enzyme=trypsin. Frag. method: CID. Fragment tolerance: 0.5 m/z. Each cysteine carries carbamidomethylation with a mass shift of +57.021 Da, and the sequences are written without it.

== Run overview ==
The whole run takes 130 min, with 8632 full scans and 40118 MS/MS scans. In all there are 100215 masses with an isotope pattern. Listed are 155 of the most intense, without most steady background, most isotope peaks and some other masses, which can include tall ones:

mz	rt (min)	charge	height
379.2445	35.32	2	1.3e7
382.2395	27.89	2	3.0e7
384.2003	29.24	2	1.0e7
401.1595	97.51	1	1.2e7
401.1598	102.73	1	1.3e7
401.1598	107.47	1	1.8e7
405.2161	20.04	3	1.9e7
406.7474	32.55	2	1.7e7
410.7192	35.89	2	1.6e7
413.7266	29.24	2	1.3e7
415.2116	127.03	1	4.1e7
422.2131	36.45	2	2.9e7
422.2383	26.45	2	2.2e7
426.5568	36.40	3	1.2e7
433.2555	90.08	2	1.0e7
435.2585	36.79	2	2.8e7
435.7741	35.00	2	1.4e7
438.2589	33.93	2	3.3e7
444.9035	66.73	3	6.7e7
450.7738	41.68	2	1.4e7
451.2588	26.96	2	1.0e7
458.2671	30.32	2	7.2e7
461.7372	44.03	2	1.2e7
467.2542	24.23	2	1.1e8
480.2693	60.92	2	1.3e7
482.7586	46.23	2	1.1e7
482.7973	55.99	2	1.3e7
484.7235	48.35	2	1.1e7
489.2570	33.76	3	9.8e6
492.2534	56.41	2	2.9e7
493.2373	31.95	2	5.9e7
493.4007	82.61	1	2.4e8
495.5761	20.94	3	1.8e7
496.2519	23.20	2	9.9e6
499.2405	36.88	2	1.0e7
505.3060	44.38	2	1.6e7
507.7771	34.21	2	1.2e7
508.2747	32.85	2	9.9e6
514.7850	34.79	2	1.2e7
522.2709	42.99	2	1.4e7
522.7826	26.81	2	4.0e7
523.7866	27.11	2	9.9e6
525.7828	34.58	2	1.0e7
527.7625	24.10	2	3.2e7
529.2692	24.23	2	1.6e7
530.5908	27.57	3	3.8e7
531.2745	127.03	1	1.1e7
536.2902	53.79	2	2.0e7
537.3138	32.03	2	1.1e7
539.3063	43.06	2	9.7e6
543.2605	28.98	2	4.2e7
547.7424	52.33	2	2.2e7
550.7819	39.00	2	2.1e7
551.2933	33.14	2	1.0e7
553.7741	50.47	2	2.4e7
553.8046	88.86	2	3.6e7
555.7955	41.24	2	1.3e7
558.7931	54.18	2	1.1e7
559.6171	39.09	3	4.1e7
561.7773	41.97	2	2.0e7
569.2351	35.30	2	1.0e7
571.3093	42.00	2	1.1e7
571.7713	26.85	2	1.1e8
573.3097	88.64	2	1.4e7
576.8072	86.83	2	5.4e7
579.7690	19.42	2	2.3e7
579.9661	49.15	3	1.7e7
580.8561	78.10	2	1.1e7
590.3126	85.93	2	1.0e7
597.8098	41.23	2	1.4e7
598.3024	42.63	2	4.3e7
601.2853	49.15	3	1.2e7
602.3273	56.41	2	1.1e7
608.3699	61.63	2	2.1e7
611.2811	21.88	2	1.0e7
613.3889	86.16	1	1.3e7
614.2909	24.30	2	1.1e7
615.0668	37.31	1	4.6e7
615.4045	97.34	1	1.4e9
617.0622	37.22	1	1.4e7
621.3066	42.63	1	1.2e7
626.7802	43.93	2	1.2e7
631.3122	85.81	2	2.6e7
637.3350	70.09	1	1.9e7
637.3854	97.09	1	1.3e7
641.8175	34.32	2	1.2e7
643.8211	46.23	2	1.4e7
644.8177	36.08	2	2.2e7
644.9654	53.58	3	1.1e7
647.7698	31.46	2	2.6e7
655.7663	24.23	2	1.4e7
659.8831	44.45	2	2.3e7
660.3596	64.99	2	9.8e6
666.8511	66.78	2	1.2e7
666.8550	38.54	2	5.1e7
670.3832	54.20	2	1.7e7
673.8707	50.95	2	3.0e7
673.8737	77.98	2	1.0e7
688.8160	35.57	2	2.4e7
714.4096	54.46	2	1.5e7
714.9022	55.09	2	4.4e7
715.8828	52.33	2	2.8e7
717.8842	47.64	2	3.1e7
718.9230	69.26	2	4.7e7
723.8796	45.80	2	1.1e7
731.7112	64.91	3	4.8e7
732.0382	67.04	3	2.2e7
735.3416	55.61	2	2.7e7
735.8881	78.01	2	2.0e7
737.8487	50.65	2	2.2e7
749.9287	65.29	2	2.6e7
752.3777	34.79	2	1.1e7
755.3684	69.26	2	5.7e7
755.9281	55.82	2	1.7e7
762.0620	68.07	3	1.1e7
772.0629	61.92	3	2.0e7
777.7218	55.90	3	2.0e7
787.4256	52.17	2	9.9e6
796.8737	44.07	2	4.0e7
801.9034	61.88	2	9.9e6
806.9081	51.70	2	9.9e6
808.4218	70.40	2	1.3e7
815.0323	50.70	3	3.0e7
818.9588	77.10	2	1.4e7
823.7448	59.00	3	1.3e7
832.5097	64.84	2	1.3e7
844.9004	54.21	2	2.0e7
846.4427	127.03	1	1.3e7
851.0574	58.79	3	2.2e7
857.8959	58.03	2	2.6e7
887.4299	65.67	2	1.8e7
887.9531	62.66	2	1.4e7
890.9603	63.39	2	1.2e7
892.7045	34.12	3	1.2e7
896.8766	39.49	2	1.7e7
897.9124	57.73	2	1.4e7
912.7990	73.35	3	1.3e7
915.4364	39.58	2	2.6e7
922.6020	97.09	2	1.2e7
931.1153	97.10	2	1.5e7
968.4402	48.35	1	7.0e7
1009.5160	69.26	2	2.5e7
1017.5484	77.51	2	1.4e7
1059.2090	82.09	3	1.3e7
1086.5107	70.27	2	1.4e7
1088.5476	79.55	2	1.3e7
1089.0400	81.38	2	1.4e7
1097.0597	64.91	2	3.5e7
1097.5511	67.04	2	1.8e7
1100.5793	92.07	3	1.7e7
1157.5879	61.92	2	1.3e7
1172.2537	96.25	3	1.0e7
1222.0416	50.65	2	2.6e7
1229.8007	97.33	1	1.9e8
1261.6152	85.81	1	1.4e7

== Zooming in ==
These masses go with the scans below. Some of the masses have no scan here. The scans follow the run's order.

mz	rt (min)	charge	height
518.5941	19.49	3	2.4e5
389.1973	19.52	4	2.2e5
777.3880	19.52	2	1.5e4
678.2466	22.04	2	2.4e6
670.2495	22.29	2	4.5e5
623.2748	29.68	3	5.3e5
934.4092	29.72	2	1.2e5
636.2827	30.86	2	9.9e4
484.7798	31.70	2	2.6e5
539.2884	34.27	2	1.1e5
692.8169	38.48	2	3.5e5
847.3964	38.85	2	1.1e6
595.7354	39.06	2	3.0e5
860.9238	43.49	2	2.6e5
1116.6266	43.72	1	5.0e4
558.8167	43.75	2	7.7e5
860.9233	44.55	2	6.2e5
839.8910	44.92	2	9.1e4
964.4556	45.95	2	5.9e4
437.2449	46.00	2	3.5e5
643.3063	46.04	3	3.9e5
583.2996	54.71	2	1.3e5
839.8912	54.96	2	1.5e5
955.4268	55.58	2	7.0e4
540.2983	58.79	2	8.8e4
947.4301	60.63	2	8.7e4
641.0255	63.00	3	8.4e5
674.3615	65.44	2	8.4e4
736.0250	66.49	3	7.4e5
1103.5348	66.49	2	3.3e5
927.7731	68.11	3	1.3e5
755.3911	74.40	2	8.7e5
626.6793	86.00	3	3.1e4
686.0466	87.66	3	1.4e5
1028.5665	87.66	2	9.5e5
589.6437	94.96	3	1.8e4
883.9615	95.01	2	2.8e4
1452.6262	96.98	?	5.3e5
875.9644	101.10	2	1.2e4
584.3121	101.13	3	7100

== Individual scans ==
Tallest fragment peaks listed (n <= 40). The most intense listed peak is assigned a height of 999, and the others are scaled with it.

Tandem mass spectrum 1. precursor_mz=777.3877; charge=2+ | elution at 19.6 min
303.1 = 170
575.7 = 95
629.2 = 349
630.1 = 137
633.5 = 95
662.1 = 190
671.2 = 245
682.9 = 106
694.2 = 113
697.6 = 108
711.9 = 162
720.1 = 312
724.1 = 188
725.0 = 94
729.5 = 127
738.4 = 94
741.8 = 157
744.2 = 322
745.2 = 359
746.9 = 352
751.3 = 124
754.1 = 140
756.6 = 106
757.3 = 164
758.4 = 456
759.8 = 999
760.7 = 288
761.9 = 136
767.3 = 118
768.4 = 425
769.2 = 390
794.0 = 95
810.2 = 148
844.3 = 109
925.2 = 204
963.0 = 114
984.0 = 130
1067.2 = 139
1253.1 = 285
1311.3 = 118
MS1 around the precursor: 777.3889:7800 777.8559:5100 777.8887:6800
Explained peaks: 303.1: y2 | 629.2: y5 | 630.1: y5 isotope | 694.2: b6-NH3 | 720.1: y12++ | 744.2: y6 | 768.4: precursor-H2O++ | 810.2: b7 | 925.2: b8 | 1311.3: y11
First choice: NKEDSHVDVQVQR
Match confidence: near certain

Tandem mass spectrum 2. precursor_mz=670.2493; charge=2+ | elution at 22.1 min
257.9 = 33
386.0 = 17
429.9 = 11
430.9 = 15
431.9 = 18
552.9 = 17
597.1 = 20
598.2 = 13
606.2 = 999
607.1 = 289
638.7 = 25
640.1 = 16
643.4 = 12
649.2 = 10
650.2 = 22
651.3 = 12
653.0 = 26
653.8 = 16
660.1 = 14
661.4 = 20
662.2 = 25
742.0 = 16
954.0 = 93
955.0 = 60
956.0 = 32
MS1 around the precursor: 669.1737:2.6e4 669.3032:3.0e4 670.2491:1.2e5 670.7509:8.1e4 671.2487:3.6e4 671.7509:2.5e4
Explained peaks: 606.2: y10++ | 954.0: y8 | 955.0: y8 isotope
First choice: GAPCPDGMCCSK
Match confidence: very likely

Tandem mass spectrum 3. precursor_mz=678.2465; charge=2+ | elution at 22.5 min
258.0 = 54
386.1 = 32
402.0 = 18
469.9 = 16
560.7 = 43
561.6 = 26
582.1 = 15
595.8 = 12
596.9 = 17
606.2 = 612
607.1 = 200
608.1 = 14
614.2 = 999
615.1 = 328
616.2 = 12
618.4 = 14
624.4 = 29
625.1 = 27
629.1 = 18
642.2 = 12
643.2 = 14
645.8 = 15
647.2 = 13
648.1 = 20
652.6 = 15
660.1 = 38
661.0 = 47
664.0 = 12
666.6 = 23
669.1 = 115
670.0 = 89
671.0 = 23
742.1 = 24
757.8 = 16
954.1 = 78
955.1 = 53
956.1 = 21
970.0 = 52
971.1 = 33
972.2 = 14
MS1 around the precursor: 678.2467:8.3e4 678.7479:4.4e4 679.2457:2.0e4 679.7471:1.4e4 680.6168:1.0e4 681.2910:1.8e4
Explained peaks: 386.1: b4 | 614.2: y10++ | 669.1: precursor-H2O++
First choice: GAPCPDGM[+15.9949]CCSK
Match confidence: very likely

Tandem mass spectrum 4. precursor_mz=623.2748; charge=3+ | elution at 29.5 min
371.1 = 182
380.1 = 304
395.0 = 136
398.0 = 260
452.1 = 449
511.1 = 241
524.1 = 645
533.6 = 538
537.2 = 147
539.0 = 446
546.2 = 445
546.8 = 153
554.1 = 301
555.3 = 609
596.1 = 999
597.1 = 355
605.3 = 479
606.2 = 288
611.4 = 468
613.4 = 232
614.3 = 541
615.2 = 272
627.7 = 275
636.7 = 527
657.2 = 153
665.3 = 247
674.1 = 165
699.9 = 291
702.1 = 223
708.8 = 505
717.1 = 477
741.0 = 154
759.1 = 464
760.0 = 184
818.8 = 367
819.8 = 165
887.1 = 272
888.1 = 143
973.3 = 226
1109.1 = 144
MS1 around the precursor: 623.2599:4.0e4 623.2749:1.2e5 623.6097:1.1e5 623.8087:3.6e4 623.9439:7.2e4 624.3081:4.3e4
Explained peaks: 380.1: y7++ | 395.0: y3 | 452.1: y4 | 539.0: y5 | 555.3: b10++ | 596.1: y6 | 597.1: y6 isotope | 627.7: b11-H2O++ | 636.7: b11++ | 665.3: b12++ | 699.9: b13-H2O++ | 708.8: b13++ | 759.1: y7 | 760.0: y7 isotope | 818.8: b15++ | 1109.1: b10
First choice: KNEYGTAESEYGSGYGR
Match confidence: very likely

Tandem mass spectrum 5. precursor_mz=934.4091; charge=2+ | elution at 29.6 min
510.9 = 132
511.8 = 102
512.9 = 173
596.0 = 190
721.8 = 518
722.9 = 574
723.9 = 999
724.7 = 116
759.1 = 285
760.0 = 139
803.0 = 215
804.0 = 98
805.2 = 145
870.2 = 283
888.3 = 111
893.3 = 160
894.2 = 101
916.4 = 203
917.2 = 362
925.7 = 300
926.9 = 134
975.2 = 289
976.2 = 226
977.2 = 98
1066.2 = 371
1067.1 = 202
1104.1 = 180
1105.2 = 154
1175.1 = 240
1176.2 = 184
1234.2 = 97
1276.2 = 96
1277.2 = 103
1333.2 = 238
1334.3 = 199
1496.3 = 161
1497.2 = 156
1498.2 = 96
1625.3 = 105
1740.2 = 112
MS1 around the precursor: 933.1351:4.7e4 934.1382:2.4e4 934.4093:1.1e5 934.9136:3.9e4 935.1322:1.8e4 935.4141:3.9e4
Explained peaks: 596.0: y6 | 759.1: y7 | 760.0: y7 isotope | 870.2: y16++ or y8-H2O | 888.3: y8 | 893.3: b8 | 894.2: b8 isotope | 975.2: y9 | 976.2: y9 isotope | 1104.1: y10 | 1105.2: y10 isotope | 1175.1: y11 | 1176.2: y11 isotope | 1276.2: y12 | 1333.2: y13 | 1334.3: y13 isotope | 1496.3: y14 | 1497.2: y14 isotope | 1625.3: y15
First choice: KNEYGTAESEYGSGYGR
Match confidence: near certain

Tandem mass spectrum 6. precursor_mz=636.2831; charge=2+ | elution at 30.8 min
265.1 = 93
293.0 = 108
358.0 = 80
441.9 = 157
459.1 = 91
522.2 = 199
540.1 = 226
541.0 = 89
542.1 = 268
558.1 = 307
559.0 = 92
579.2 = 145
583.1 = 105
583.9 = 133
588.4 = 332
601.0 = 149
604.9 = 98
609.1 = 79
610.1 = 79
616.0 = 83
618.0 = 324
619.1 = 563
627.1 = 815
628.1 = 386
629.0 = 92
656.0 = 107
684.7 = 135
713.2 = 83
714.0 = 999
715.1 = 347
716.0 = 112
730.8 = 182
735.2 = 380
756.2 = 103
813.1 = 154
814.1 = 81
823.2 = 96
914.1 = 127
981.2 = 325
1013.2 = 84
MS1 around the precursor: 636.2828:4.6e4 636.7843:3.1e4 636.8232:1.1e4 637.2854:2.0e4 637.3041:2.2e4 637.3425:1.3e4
Explained peaks: 358.0: b3 | 459.1: b4 | 522.2: y8++ | 540.1: b5-H2O | 541.0: b5-H2O isotope | 558.1: b5 | 559.0: b5 isotope | 609.1: y4-H2O | 610.1: y4-NH3 | 714.0: y5 | 715.1: y5 isotope | 813.1: y6 | 814.1: y6 isotope | 914.1: y7
First choice: LDETVSCEYR
Match confidence: near certain

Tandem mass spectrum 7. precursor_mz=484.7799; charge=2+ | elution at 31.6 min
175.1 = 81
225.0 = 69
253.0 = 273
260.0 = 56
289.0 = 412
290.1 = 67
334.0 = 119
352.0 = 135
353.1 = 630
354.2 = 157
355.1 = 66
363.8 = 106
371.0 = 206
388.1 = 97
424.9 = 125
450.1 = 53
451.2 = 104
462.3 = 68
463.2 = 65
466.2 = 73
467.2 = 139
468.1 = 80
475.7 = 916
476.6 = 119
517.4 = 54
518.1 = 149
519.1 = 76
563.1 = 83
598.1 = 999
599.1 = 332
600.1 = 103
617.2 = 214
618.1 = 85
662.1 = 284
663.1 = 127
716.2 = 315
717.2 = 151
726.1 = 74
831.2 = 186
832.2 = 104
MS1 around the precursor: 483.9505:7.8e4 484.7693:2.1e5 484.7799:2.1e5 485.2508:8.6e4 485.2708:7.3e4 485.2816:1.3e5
Explained peaks: 175.1: y1 | 225.0: b2-H2O | 289.0: y2 | 353.1: b3-H2O | 363.8: y6++ | 371.0: b3 | 388.1: y3 | 450.1: b4-H2O | 451.2: b4-NH3 | 475.7: precursor-H2O++ | 563.1: b5-H2O | 598.1: y5 | 599.1: y5 isotope | 662.1: b6-H2O | 663.1: b6-H2O isotope
First choice: ELQPLVNR
Match confidence: near certain

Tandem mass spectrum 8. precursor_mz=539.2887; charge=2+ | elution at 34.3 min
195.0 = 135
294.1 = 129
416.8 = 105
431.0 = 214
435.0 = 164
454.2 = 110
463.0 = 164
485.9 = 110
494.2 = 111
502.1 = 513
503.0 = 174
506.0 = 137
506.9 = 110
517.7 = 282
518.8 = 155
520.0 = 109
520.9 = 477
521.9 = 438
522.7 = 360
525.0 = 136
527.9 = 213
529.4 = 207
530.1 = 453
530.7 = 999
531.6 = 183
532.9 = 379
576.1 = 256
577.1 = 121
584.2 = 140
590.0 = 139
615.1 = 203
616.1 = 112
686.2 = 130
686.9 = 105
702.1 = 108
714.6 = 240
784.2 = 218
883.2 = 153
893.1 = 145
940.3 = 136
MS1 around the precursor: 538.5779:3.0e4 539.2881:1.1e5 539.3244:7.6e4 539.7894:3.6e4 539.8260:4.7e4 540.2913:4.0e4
Explained peaks: 431.0: y3 | 463.0: b4 | 502.1: y4 | 503.0: y4 isotope | 530.1: precursor-H2O++ | 576.1: b5 | 577.1: b5 isotope | 615.1: y5 | 893.1: y7
First choice: LADYLAQQR
Match confidence: toss-up

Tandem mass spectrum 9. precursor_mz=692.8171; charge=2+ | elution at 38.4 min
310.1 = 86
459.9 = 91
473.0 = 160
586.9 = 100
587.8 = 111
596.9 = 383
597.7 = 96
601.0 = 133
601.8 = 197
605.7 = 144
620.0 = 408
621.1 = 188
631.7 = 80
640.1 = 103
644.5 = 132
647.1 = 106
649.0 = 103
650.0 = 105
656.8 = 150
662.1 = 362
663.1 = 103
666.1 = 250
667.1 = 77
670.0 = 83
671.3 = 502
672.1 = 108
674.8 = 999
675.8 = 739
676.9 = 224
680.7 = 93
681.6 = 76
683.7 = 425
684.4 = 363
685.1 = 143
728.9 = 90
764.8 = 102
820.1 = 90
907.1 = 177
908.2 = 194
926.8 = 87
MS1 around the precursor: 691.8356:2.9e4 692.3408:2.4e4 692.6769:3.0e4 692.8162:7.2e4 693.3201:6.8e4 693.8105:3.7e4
Explained peaks: 310.1: y2 | 459.9: b5-H2O | 473.0: y3 | 605.7: y10++ | 620.0: y4 | 621.1: y4 isotope | 666.1: b7 | 667.1: b7 isotope | 683.7: precursor-H2O++ | 820.1: y6 | 907.1: y7
First choice: SSSSESTVFYYK
Match confidence: near certain

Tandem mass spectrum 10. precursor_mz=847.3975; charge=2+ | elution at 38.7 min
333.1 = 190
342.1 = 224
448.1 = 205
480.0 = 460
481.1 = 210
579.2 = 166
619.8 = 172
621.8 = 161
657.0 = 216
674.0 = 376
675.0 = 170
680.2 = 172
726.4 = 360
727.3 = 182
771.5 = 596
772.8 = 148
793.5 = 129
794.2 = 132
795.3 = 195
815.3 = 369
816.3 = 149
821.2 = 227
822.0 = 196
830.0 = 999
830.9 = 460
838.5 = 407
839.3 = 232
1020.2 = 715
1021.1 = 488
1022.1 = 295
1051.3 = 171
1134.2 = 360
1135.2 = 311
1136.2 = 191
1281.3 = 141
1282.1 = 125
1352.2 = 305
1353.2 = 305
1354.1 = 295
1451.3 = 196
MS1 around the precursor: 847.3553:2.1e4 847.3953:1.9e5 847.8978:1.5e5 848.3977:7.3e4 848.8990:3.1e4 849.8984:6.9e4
Explained peaks: 333.1: y3 | 342.1: b3 | 480.0: y4 | 579.2: y5 | 657.0: b6-NH3 | 674.0: b6 | 675.0: b6 isotope | 680.2: y6 | 726.4: y13++ | 794.2: y7 | 838.5: precursor-H2O++ | 1020.2: y9 | 1021.1: y9 isotope | 1134.2: y10 | 1135.2: y10 isotope | 1281.3: y11 | 1352.2: y12 | 1353.2: y12 isotope | 1451.3: y13
First choice: NQVAM[+15.9949]NPENTVFDAK
Match confidence: near certain

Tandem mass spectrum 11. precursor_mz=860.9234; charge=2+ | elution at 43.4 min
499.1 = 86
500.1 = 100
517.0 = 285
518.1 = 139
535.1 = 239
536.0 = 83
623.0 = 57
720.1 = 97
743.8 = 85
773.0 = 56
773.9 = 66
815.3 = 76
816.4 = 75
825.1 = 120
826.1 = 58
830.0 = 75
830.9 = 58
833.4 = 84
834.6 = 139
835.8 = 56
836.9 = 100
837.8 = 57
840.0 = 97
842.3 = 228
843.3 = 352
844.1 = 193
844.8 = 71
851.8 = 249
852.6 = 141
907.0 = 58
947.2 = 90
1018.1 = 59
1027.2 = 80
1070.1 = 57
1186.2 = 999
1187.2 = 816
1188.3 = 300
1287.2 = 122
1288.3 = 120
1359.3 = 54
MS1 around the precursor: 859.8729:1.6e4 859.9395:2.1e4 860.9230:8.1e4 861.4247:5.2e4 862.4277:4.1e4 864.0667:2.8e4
Explained peaks: 517.0: b5-H2O | 535.1: b5 | 536.0: b5 isotope | 720.1: y6 | 743.8: y14++ | 815.3: y7-H2O | 833.4: y7 | 851.8: precursor-H2O++ | 947.2: y8 | 1018.1: y9 | 1186.2: y11 | 1187.2: y11 isotope | 1287.2: y12 | 1288.3: y12 isotope
First choice: FSQATPAANLSEEDLK
Match confidence: very likely

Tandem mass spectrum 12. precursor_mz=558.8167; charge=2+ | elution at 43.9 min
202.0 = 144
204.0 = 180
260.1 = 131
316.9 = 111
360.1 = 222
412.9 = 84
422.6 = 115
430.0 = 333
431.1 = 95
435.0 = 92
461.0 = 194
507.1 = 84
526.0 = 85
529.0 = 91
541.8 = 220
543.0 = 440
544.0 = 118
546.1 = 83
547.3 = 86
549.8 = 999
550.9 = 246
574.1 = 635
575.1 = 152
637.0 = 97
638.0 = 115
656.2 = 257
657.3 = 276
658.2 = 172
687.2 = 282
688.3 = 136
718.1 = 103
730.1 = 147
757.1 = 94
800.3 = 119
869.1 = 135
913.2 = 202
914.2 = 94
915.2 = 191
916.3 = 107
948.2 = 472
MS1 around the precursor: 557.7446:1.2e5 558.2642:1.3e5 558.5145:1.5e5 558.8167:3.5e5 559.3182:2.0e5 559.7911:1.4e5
Explained peaks: 202.0: b2 | 204.0: y2 | 316.9: b3 | 360.1: y4 | 412.9: b4-NH3 | 430.0: b4 | 431.1: b4 isotope | 461.0: y5 | 526.0: b5-NH3 | 543.0: b5 | 544.0: b5 isotope | 549.8: precursor-H2O++ | 574.1: y6 | 575.1: y6 isotope | 656.2: b6 | 687.2: y7 | 688.3: y7 isotope | 757.1: b7 | 800.3: y8 | 913.2: b9 | 914.2: b9 isotope | 915.2: y9 | 916.3: y9 isotope
First choice: NSDLILTGVGK
Match confidence: near certain

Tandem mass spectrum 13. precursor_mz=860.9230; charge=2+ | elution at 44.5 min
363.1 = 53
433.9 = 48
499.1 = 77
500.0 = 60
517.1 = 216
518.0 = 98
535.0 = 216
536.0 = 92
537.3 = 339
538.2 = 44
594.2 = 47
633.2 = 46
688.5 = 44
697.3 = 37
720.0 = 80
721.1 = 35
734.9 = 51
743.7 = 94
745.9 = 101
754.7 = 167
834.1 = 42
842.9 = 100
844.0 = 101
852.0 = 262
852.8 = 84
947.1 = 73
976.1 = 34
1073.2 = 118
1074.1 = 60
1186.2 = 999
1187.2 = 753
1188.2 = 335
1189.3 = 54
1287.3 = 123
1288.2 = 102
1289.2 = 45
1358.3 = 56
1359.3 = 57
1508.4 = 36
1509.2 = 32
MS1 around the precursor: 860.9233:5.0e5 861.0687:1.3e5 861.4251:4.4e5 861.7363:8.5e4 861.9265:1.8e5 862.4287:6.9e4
The same precursor as scan 11. Shared peaks include that scan's b5, y6, y8, y11, y12 and y14++.
Explained peaks: 363.1: b3 | 433.9: b4 | 517.1: b5-H2O | 535.0: b5 | 536.0: b5 isotope | 633.2: y5 | 720.0: y6 | 721.1: y6 isotope | 743.7: y14++ | 852.0: precursor-H2O++ | 947.1: y8 | 1186.2: y11 | 1187.2: y11 isotope | 1287.3: y12 | 1288.2: y12 isotope | 1358.3: y13 | 1359.3: y13 isotope
First choice: FSQATPAANLSEEDLK
Match confidence: very likely

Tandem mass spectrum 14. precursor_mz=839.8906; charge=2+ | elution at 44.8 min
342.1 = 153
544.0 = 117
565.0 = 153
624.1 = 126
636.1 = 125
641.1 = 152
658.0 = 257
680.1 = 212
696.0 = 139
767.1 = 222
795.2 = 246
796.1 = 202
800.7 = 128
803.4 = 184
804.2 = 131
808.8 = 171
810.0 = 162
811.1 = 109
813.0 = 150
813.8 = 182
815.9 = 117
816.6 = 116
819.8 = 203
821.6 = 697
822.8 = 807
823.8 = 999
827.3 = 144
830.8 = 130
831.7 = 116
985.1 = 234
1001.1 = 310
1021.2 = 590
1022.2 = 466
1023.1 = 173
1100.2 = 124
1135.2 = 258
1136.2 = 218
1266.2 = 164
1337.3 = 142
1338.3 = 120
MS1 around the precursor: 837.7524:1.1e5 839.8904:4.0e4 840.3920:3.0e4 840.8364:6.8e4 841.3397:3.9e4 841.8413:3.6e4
Relative to scan 10, this peptide measures about 15.01 Da lighter. Shared peaks include that scan's b3 and y6. Moved by the same mass: that scan's y11 to 1266.2, y12 to 1337.3.
Explained peaks: 342.1: b3 | 544.0: b5 | 641.1: b6-NH3 | 658.0: b6 | 680.1: y6 | 795.2: y7 | 830.8: precursor-H2O++ | 1021.2: y9 | 1022.2: y9 isotope | 1100.2: b10 | 1135.2: y10 | 1136.2: y10 isotope | 1266.2: y11 | 1337.3: y12 | 1338.3: y12 isotope
First choice: NQVAMNPEN[+0.9840]TVFDAK
Match confidence: very likely

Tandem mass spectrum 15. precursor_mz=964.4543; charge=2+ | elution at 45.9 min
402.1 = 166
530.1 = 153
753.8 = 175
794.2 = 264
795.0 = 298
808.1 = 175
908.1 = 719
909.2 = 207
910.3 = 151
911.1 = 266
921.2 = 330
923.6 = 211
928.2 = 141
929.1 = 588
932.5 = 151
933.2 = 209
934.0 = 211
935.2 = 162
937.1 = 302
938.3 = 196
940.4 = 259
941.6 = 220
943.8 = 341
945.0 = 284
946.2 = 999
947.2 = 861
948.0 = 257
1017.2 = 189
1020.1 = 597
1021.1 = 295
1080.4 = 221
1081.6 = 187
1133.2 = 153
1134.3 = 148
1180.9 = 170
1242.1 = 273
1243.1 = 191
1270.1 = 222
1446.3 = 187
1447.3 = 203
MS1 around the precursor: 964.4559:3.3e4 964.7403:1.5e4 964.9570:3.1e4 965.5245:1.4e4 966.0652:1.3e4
Explained peaks: 402.1: y4 | 530.1: y5 | 795.0: b7 | 808.1: y7 | 908.1: b8 | 909.2: b8 isotope | 1020.1: y9 | 1021.1: y9 isotope | 1133.2: y10 | 1270.1: y11
First choice: DATQEIHLPDYDQPASK
Match confidence: very likely

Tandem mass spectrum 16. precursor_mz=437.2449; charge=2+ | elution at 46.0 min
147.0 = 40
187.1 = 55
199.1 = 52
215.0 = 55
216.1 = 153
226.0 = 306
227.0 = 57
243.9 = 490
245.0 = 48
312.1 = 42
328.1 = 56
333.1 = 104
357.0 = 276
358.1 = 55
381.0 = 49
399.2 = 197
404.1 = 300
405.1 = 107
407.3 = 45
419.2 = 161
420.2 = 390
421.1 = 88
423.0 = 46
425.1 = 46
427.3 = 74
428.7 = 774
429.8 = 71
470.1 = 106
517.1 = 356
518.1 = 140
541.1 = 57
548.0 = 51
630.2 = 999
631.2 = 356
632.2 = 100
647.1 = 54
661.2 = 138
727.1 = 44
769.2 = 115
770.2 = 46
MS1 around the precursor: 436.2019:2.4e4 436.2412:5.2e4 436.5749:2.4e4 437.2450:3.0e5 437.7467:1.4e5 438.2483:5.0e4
Explained peaks: 147.0: y1 | 216.1: a2 | 226.0: b2-H2O | 243.9: b2 | 333.1: y2 | 357.0: b3 | 358.1: b3 isotope | 404.1: y3 | 405.1: y3 isotope | 470.1: b4 | 517.1: y4 | 518.1: y4 isotope | 541.1: b5 | 630.2: y5 | 631.2: y5 isotope | 727.1: b6
First choice: NELLAWK
Match confidence: likely

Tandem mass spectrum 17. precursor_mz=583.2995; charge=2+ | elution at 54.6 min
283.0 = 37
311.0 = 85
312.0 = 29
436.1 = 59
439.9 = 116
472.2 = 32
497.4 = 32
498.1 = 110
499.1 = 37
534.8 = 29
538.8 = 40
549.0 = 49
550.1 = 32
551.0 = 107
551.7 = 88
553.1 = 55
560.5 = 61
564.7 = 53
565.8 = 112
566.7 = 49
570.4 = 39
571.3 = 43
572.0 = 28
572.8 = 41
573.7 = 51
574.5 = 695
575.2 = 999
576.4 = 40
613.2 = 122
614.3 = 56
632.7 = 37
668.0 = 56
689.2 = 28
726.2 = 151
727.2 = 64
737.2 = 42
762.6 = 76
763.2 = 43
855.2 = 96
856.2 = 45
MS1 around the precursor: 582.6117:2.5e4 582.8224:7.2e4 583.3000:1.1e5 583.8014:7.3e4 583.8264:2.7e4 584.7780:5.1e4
Explained peaks: 283.0: a2 | 311.0: b2 | 439.9: b3 | 498.1: y4 | 499.1: y4 isotope | 553.1: b4 | 574.5: precursor-H2O++ | 575.2: precursor-NH3++ | 613.2: y5 | 614.3: y5 isotope | 668.0: b5 | 726.2: y6 | 727.2: y6 isotope | 855.2: y7 | 856.2: y7 isotope
First choice: M[+15.9949]YEIDPLLR
Match confidence: very likely

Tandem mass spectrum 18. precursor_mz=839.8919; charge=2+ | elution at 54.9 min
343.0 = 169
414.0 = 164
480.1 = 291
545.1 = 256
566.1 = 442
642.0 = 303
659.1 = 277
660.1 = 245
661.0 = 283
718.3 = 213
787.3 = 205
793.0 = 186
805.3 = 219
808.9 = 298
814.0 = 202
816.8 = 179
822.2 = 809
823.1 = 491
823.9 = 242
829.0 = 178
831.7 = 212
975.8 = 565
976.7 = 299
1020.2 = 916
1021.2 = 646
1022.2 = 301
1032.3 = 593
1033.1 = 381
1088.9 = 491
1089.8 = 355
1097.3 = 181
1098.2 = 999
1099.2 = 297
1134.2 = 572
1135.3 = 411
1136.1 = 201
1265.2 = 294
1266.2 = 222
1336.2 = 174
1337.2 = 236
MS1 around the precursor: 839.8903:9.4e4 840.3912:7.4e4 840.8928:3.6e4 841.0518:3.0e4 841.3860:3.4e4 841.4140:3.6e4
Explained peaks: 343.0: b3 | 414.0: b4 | 480.1: y4 | 545.1: b5 | 642.0: b6-NH3 | 659.1: b6 | 718.3: y13++ | 1020.2: y9 | 1021.2: y9 isotope | 1134.2: y10 | 1135.3: y10 isotope | 1265.2: y11 | 1266.2: y11 isotope | 1336.2: y12
First choice: N[+0.9840]QVAMNPENTVFDAK
Match confidence: toss-up
Other candidates: NQ[+0.9840]VAMNPENTVFDAK (long shot)
The doubt is over which residue is modified.

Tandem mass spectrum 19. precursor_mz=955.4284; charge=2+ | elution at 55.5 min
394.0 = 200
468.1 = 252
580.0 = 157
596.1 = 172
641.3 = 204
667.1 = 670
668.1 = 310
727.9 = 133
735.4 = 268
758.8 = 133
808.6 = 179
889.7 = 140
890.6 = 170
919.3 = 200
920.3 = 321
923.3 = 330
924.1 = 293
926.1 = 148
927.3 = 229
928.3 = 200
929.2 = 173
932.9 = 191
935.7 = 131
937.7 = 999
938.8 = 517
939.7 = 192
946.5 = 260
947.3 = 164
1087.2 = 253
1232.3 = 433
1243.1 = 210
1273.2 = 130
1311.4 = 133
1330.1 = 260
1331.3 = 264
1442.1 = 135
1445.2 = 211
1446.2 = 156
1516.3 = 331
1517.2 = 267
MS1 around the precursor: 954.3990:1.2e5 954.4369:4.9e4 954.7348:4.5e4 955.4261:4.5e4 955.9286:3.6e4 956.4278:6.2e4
Explained peaks: 394.0: b3 | 468.1: y4 | 580.0: b5 | 596.1: y5 | 667.1: y6 | 668.1: y6 isotope | 758.8: y14++ | 927.3: y8 | 946.5: precursor-H2O++ | 1087.2: y9 | 1243.1: b11 | 1273.2: y11 | 1330.1: y12 | 1331.3: y12 isotope | 1445.2: y13 | 1446.2: y13 isotope | 1516.3: y14 | 1517.2: y14 isotope
First choice: M[+15.9949]FVADGGECFIAQSYAK
Match confidence: near certain

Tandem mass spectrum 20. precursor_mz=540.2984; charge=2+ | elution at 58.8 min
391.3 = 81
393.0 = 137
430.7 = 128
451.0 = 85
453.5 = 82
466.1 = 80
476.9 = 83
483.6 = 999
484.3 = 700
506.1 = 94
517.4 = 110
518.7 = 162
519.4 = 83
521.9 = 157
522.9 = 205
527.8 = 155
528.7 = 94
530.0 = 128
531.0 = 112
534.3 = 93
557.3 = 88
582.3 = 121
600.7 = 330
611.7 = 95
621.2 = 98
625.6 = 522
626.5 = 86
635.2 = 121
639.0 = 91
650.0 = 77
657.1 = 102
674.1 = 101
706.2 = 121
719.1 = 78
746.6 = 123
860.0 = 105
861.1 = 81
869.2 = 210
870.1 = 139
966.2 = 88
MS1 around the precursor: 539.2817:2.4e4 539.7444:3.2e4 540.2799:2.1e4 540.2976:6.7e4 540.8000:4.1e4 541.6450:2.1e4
Explained peaks: 393.0: y3 | 483.6: y8++ | 506.1: y4 | 635.2: y5 | 706.2: y6 | 869.2: y7 | 870.1: y7 isotope | 966.2: y8
First choice: IPYAELFAR
Match confidence: near certain

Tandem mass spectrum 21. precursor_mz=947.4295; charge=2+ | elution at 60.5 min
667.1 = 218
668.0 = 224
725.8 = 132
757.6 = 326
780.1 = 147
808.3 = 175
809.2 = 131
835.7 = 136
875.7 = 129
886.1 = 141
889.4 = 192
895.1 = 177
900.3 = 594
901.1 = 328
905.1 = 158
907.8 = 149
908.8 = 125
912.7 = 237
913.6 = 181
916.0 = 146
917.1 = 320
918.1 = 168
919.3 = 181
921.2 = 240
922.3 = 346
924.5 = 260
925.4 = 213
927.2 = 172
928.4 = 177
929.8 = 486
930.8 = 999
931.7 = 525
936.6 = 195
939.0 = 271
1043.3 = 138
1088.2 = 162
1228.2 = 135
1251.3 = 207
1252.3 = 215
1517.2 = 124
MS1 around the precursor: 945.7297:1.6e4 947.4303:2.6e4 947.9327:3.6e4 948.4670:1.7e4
Explained peaks: 808.3: y15++ | 927.2: y8
First choice: MFVADGGECFIAQSYAK
Match confidence: very likely

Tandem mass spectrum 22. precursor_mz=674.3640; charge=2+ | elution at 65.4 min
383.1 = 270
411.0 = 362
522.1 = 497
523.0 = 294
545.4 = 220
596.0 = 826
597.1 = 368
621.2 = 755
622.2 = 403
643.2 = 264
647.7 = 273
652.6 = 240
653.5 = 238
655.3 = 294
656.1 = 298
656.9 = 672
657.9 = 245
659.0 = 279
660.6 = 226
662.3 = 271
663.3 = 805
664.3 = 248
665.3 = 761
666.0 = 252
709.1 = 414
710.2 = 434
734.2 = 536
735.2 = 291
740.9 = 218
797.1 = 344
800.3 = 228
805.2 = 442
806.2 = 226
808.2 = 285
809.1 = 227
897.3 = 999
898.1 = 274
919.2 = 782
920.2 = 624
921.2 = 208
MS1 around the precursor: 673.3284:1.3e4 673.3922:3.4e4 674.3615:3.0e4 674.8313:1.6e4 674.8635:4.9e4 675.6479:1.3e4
Explained peaks: 411.0: b4-H2O | 522.1: y4 | 545.4: y10++ | 596.0: b6-H2O | 597.1: b6-H2O isotope | 621.2: y5 | 622.2: y5 isotope | 665.3: precursor-H2O++ | 709.1: b7-H2O | 734.2: y6 | 735.2: y6 isotope | 805.2: y7 | 806.2: y7 isotope | 808.2: b8-H2O | 919.2: y8
First choice: EEAVNAIVEFVK
Match confidence: near certain

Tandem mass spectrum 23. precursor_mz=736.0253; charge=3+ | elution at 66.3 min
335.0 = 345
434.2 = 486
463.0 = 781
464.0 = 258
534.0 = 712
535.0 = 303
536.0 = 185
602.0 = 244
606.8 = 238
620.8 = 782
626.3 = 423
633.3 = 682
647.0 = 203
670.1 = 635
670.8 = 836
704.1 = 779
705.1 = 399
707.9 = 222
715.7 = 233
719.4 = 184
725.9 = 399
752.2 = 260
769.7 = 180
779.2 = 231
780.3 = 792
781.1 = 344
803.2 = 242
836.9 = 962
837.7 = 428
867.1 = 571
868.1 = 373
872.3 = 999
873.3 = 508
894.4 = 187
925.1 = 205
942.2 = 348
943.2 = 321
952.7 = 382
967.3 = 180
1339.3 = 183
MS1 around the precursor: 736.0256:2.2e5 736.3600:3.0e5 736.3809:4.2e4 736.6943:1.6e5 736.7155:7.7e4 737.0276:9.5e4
Explained peaks: 335.0: y2 | 434.2: y7++ | 463.0: y3 | 464.0: y3 isotope | 534.0: y4 | 535.0: y4 isotope | 620.8: b12++ | 647.0: y5 | 670.8: b13++ | 704.1: y6 | 705.1: y6 isotope | 752.2: b14++ | 769.7: y14++ | 780.3: b15++ | 836.9: b16++ | 867.1: y7 | 868.1: y7 isotope | 872.3: b17++ | 894.4: y16++
First choice: FIASSYGTGENIVYGLAQCR
Match confidence: very likely

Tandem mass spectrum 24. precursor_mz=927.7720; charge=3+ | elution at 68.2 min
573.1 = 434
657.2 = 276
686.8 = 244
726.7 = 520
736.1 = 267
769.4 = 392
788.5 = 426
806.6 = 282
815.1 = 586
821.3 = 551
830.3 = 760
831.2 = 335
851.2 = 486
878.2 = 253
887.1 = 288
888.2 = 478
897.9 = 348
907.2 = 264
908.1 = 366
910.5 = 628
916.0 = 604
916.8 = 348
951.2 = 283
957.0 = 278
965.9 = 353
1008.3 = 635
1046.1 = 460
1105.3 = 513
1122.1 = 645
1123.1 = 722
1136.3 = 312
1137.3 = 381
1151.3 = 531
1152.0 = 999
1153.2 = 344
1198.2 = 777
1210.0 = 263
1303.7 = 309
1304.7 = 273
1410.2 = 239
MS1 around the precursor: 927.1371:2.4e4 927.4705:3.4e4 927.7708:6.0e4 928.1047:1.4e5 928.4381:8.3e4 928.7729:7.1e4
Explained peaks: 573.1: y4 | 686.8: b14++ | 736.1: y5 | 806.6: y14-H2O++ or y14-NH3++ | 815.1: y14++ | 830.3: b17++ | 851.2: y6 | 888.2: b18++ | 907.2: b19-H2O++ | 957.0: b20-H2O++ | 965.9: b20++ | 1122.1: y9 | 1198.2: b23++ | 1303.7: b25++
First choice: CGTALDHGVAAVGYGTEN[+0.9840]GVDYWIVR
Match confidence: toss-up

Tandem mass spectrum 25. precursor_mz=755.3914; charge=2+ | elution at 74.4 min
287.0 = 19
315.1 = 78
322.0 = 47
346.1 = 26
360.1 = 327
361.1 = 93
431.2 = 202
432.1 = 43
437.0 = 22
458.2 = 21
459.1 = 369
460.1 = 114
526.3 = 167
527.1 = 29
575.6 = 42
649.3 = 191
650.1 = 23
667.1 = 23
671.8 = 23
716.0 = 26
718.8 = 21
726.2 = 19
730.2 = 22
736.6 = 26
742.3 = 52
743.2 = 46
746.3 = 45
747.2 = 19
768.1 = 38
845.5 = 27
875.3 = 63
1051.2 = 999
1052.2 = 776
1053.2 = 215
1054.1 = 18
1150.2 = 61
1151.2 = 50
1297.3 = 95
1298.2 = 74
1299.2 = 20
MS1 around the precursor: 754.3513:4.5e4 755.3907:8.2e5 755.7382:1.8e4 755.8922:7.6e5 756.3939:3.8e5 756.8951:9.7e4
Explained peaks: 322.0: y2 | 360.1: b3 | 361.1: b3 isotope | 431.2: a4 | 437.0: y3 | 459.1: b4 | 460.1: b4 isotope | 526.3: y8++ | 575.6: y9++ | 649.3: y10++ | 667.1: y5 | 742.3: b6 | 746.3: precursor-H2O++ | 768.1: y6 | 1051.2: y8 | 1052.2: y8 isotope | 1150.2: y9 | 1151.2: y9 isotope | 1297.3: y10 | 1298.2: y10 isotope
First choice: VIFVPWTETDFR
Match confidence: near certain

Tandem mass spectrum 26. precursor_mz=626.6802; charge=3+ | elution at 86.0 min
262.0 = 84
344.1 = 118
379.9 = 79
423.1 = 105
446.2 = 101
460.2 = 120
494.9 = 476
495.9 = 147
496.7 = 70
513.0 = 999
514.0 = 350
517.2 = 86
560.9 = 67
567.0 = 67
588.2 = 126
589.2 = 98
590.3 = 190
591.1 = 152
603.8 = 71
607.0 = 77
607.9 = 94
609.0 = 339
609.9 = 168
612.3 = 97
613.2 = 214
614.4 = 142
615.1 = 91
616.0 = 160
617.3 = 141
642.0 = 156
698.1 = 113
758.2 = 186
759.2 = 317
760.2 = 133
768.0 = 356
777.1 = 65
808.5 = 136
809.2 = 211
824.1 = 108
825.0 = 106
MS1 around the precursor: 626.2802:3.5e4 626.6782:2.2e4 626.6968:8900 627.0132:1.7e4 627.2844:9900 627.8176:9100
Explained peaks: 262.0: y2 | 344.1: b3 | 379.9: y7++ | 423.1: b8++ or b4-H2O | 460.2: y4 | 517.2: y9++ | 560.9: b10++ | 588.2: y5 | 698.1: b7 | 758.2: y7 | 759.2: b14++ | 768.0: y14++ | 809.2: b15++
First choice: MVIPVGTFFQGLQVVDK
Match confidence: near certain

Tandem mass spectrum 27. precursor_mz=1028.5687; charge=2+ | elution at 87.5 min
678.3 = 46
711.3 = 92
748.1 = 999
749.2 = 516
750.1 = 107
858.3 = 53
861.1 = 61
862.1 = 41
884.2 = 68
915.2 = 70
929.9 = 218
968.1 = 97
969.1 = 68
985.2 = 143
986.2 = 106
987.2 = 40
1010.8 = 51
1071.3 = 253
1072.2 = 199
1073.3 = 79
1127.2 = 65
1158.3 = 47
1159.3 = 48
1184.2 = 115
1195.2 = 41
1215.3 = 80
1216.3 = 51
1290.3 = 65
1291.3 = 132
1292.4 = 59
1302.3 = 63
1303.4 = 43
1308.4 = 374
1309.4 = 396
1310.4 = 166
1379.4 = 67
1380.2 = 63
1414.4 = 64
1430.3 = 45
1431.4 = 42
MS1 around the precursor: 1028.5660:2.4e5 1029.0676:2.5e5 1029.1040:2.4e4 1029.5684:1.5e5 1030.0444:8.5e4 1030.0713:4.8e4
Explained peaks: 748.1: y6 | 749.2: y6 isotope | 858.3: y15++ | 861.1: y7 | 862.1: y7 isotope | 968.1: b9-NH3 | 969.1: b9-NH3 isotope | 985.2: b9 | 986.2: b9 isotope | 1071.3: y9 | 1072.2: y9 isotope | 1158.3: y10 | 1195.2: b11 | 1215.3: y11 | 1216.3: y11 isotope | 1291.3: b12-NH3 | 1292.4: b12-NH3 isotope | 1302.3: y12 | 1303.4: y12 isotope | 1308.4: b12
First choice: NLLWVQSGSPLIPLSEFR
Match confidence: near certain

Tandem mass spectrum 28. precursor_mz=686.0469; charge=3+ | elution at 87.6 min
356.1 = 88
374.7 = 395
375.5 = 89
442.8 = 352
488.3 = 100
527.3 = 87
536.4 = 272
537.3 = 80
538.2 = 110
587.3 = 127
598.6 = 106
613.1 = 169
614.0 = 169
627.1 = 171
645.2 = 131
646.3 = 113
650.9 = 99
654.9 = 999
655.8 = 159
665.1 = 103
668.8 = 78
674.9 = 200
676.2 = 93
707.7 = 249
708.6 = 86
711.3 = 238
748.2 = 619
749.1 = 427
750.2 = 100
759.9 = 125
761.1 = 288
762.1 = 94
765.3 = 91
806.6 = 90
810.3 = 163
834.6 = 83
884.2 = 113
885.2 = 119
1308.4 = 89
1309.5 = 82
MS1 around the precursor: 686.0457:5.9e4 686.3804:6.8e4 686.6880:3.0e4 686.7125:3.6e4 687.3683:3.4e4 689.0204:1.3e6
Explained peaks: 374.7: y6++ | 527.3: b4 | 536.4: y9++ | 538.2: y4 | 598.6: b11++ | 654.9: b12++ | 748.2: y6 | 759.9: b14++ | 765.3: y14++
First choice: NLLWVQSGSPLIPLSEFR
Match confidence: very likely

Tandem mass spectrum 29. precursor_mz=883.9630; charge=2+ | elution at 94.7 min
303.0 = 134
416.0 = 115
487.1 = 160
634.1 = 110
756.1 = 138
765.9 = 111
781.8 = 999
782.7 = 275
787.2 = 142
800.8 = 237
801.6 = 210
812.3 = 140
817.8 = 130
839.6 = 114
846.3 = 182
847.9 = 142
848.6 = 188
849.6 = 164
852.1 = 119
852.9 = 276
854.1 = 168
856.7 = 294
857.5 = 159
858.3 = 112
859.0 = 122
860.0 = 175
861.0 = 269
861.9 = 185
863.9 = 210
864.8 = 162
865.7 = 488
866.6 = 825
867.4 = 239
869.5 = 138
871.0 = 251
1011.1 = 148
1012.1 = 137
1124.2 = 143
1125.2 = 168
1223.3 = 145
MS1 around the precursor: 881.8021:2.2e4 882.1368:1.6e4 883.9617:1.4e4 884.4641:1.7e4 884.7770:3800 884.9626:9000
Explained peaks: 303.0: y3 | 416.0: y4 | 487.1: y5 | 634.1: y6 | 756.1: b7 | 781.8: y14++ | 1011.1: y9 | 1124.2: y10 | 1223.3: y11
First choice: GM[+15.9949]PLEVITEFFALGAR
Match confidence: near certain

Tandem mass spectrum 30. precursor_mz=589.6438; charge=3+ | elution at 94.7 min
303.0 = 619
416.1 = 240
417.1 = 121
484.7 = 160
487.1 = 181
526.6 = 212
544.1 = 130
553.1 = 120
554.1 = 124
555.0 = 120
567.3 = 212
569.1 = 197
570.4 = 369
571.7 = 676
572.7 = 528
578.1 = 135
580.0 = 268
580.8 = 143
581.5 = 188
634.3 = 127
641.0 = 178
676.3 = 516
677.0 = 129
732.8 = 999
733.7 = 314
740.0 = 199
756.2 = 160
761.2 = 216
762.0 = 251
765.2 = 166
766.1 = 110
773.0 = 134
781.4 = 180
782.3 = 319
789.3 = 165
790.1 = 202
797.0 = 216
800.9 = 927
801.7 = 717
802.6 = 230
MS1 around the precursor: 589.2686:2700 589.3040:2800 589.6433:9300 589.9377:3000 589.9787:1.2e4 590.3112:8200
The same neutral mass as scan 29, in a different charge state and at about the same time. The peaks in common include scan 29's b7, y3, y4, y5, y6 and y14++.
Explained peaks: 303.0: y3 | 416.1: y4 | 484.7: b9-H2O++ | 487.1: y5 | 544.1: b5 | 567.3: b10++ | 634.3: y6 | 641.0: b11++ | 676.3: b12++ | 677.0: y12++ | 732.8: b13++ | 756.2: b7 | 761.2: b14++ | 781.4: y7 | 782.3: y14++ | 797.0: b15++
First choice: GM[+15.9949]PLEVITEFFALGAR
Match confidence: near certain

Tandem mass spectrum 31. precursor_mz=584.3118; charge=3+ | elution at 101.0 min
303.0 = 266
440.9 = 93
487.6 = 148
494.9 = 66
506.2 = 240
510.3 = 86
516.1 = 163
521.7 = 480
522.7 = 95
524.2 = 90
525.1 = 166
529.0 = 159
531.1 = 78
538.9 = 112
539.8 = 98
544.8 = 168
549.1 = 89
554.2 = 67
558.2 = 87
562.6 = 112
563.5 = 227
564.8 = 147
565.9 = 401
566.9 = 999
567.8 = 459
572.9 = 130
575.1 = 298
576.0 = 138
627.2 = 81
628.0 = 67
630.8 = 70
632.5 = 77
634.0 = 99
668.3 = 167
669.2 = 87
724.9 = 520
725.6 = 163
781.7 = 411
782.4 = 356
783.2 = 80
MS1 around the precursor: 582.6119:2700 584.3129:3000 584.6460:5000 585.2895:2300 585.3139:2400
Explained peaks: 506.2: y9++ | 510.3: b5-H2O | 627.2: b6 | 724.9: b13++ | 782.4: y14++
First choice: GMPLEVITEFFALGAR
Match confidence: very likely

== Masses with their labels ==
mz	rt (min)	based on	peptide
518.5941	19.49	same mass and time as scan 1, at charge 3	NKEDSHVDVQVQR
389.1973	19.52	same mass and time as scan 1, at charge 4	NKEDSHVDVQVQR
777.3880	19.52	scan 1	NKEDSHVDVQVQR
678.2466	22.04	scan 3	GAPCPDGM[+15.9949]CCSK
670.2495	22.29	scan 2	GAPCPDGMCCSK
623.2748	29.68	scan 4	KNEYGTAESEYGSGYGR
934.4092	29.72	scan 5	KNEYGTAESEYGSGYGR
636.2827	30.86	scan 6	LDETVSCEYR
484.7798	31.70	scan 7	ELQPLVNR
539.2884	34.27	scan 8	LADYLAQQR (only a guess)
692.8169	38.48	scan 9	SSSSESTVFYYK
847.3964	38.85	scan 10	NQVAM[+15.9949]NPENTVFDAK
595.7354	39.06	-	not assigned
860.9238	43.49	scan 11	FSQATPAANLSEEDLK
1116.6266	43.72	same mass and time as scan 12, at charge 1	NSDLILTGVGK
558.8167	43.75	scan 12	NSDLILTGVGK
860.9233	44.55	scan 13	FSQATPAANLSEEDLK
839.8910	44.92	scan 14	NQVAMNPEN[+0.9840]TVFDAK
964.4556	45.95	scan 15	DATQEIHLPDYDQPASK
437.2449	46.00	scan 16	NELLAWK (uncertain)
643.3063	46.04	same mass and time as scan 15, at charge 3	DATQEIHLPDYDQPASK
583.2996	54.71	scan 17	M[+15.9949]YEIDPLLR
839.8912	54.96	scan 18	N[+0.9840]QVAMNPENTVFDAK (only a guess)
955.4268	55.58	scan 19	M[+15.9949]FVADGGECFIAQSYAK
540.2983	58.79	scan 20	IPYAELFAR
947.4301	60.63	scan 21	MFVADGGECFIAQSYAK
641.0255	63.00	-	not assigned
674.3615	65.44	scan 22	EEAVNAIVEFVK
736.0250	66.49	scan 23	FIASSYGTGENIVYGLAQCR
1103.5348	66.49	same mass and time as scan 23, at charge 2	FIASSYGTGENIVYGLAQCR
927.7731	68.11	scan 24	CGTALDHGVAAVGYGTEN[+0.9840]GVDYWIVR (only a guess)
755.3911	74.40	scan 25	VIFVPWTETDFR
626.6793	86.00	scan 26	MVIPVGTFFQGLQVVDK
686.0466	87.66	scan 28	NLLWVQSGSPLIPLSEFR
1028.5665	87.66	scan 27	NLLWVQSGSPLIPLSEFR
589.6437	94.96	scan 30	GM[+15.9949]PLEVITEFFALGAR
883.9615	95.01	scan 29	GM[+15.9949]PLEVITEFFALGAR
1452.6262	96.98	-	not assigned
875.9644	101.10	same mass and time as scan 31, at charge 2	GMPLEVITEFFALGAR
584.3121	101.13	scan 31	GMPLEVITEFFALGAR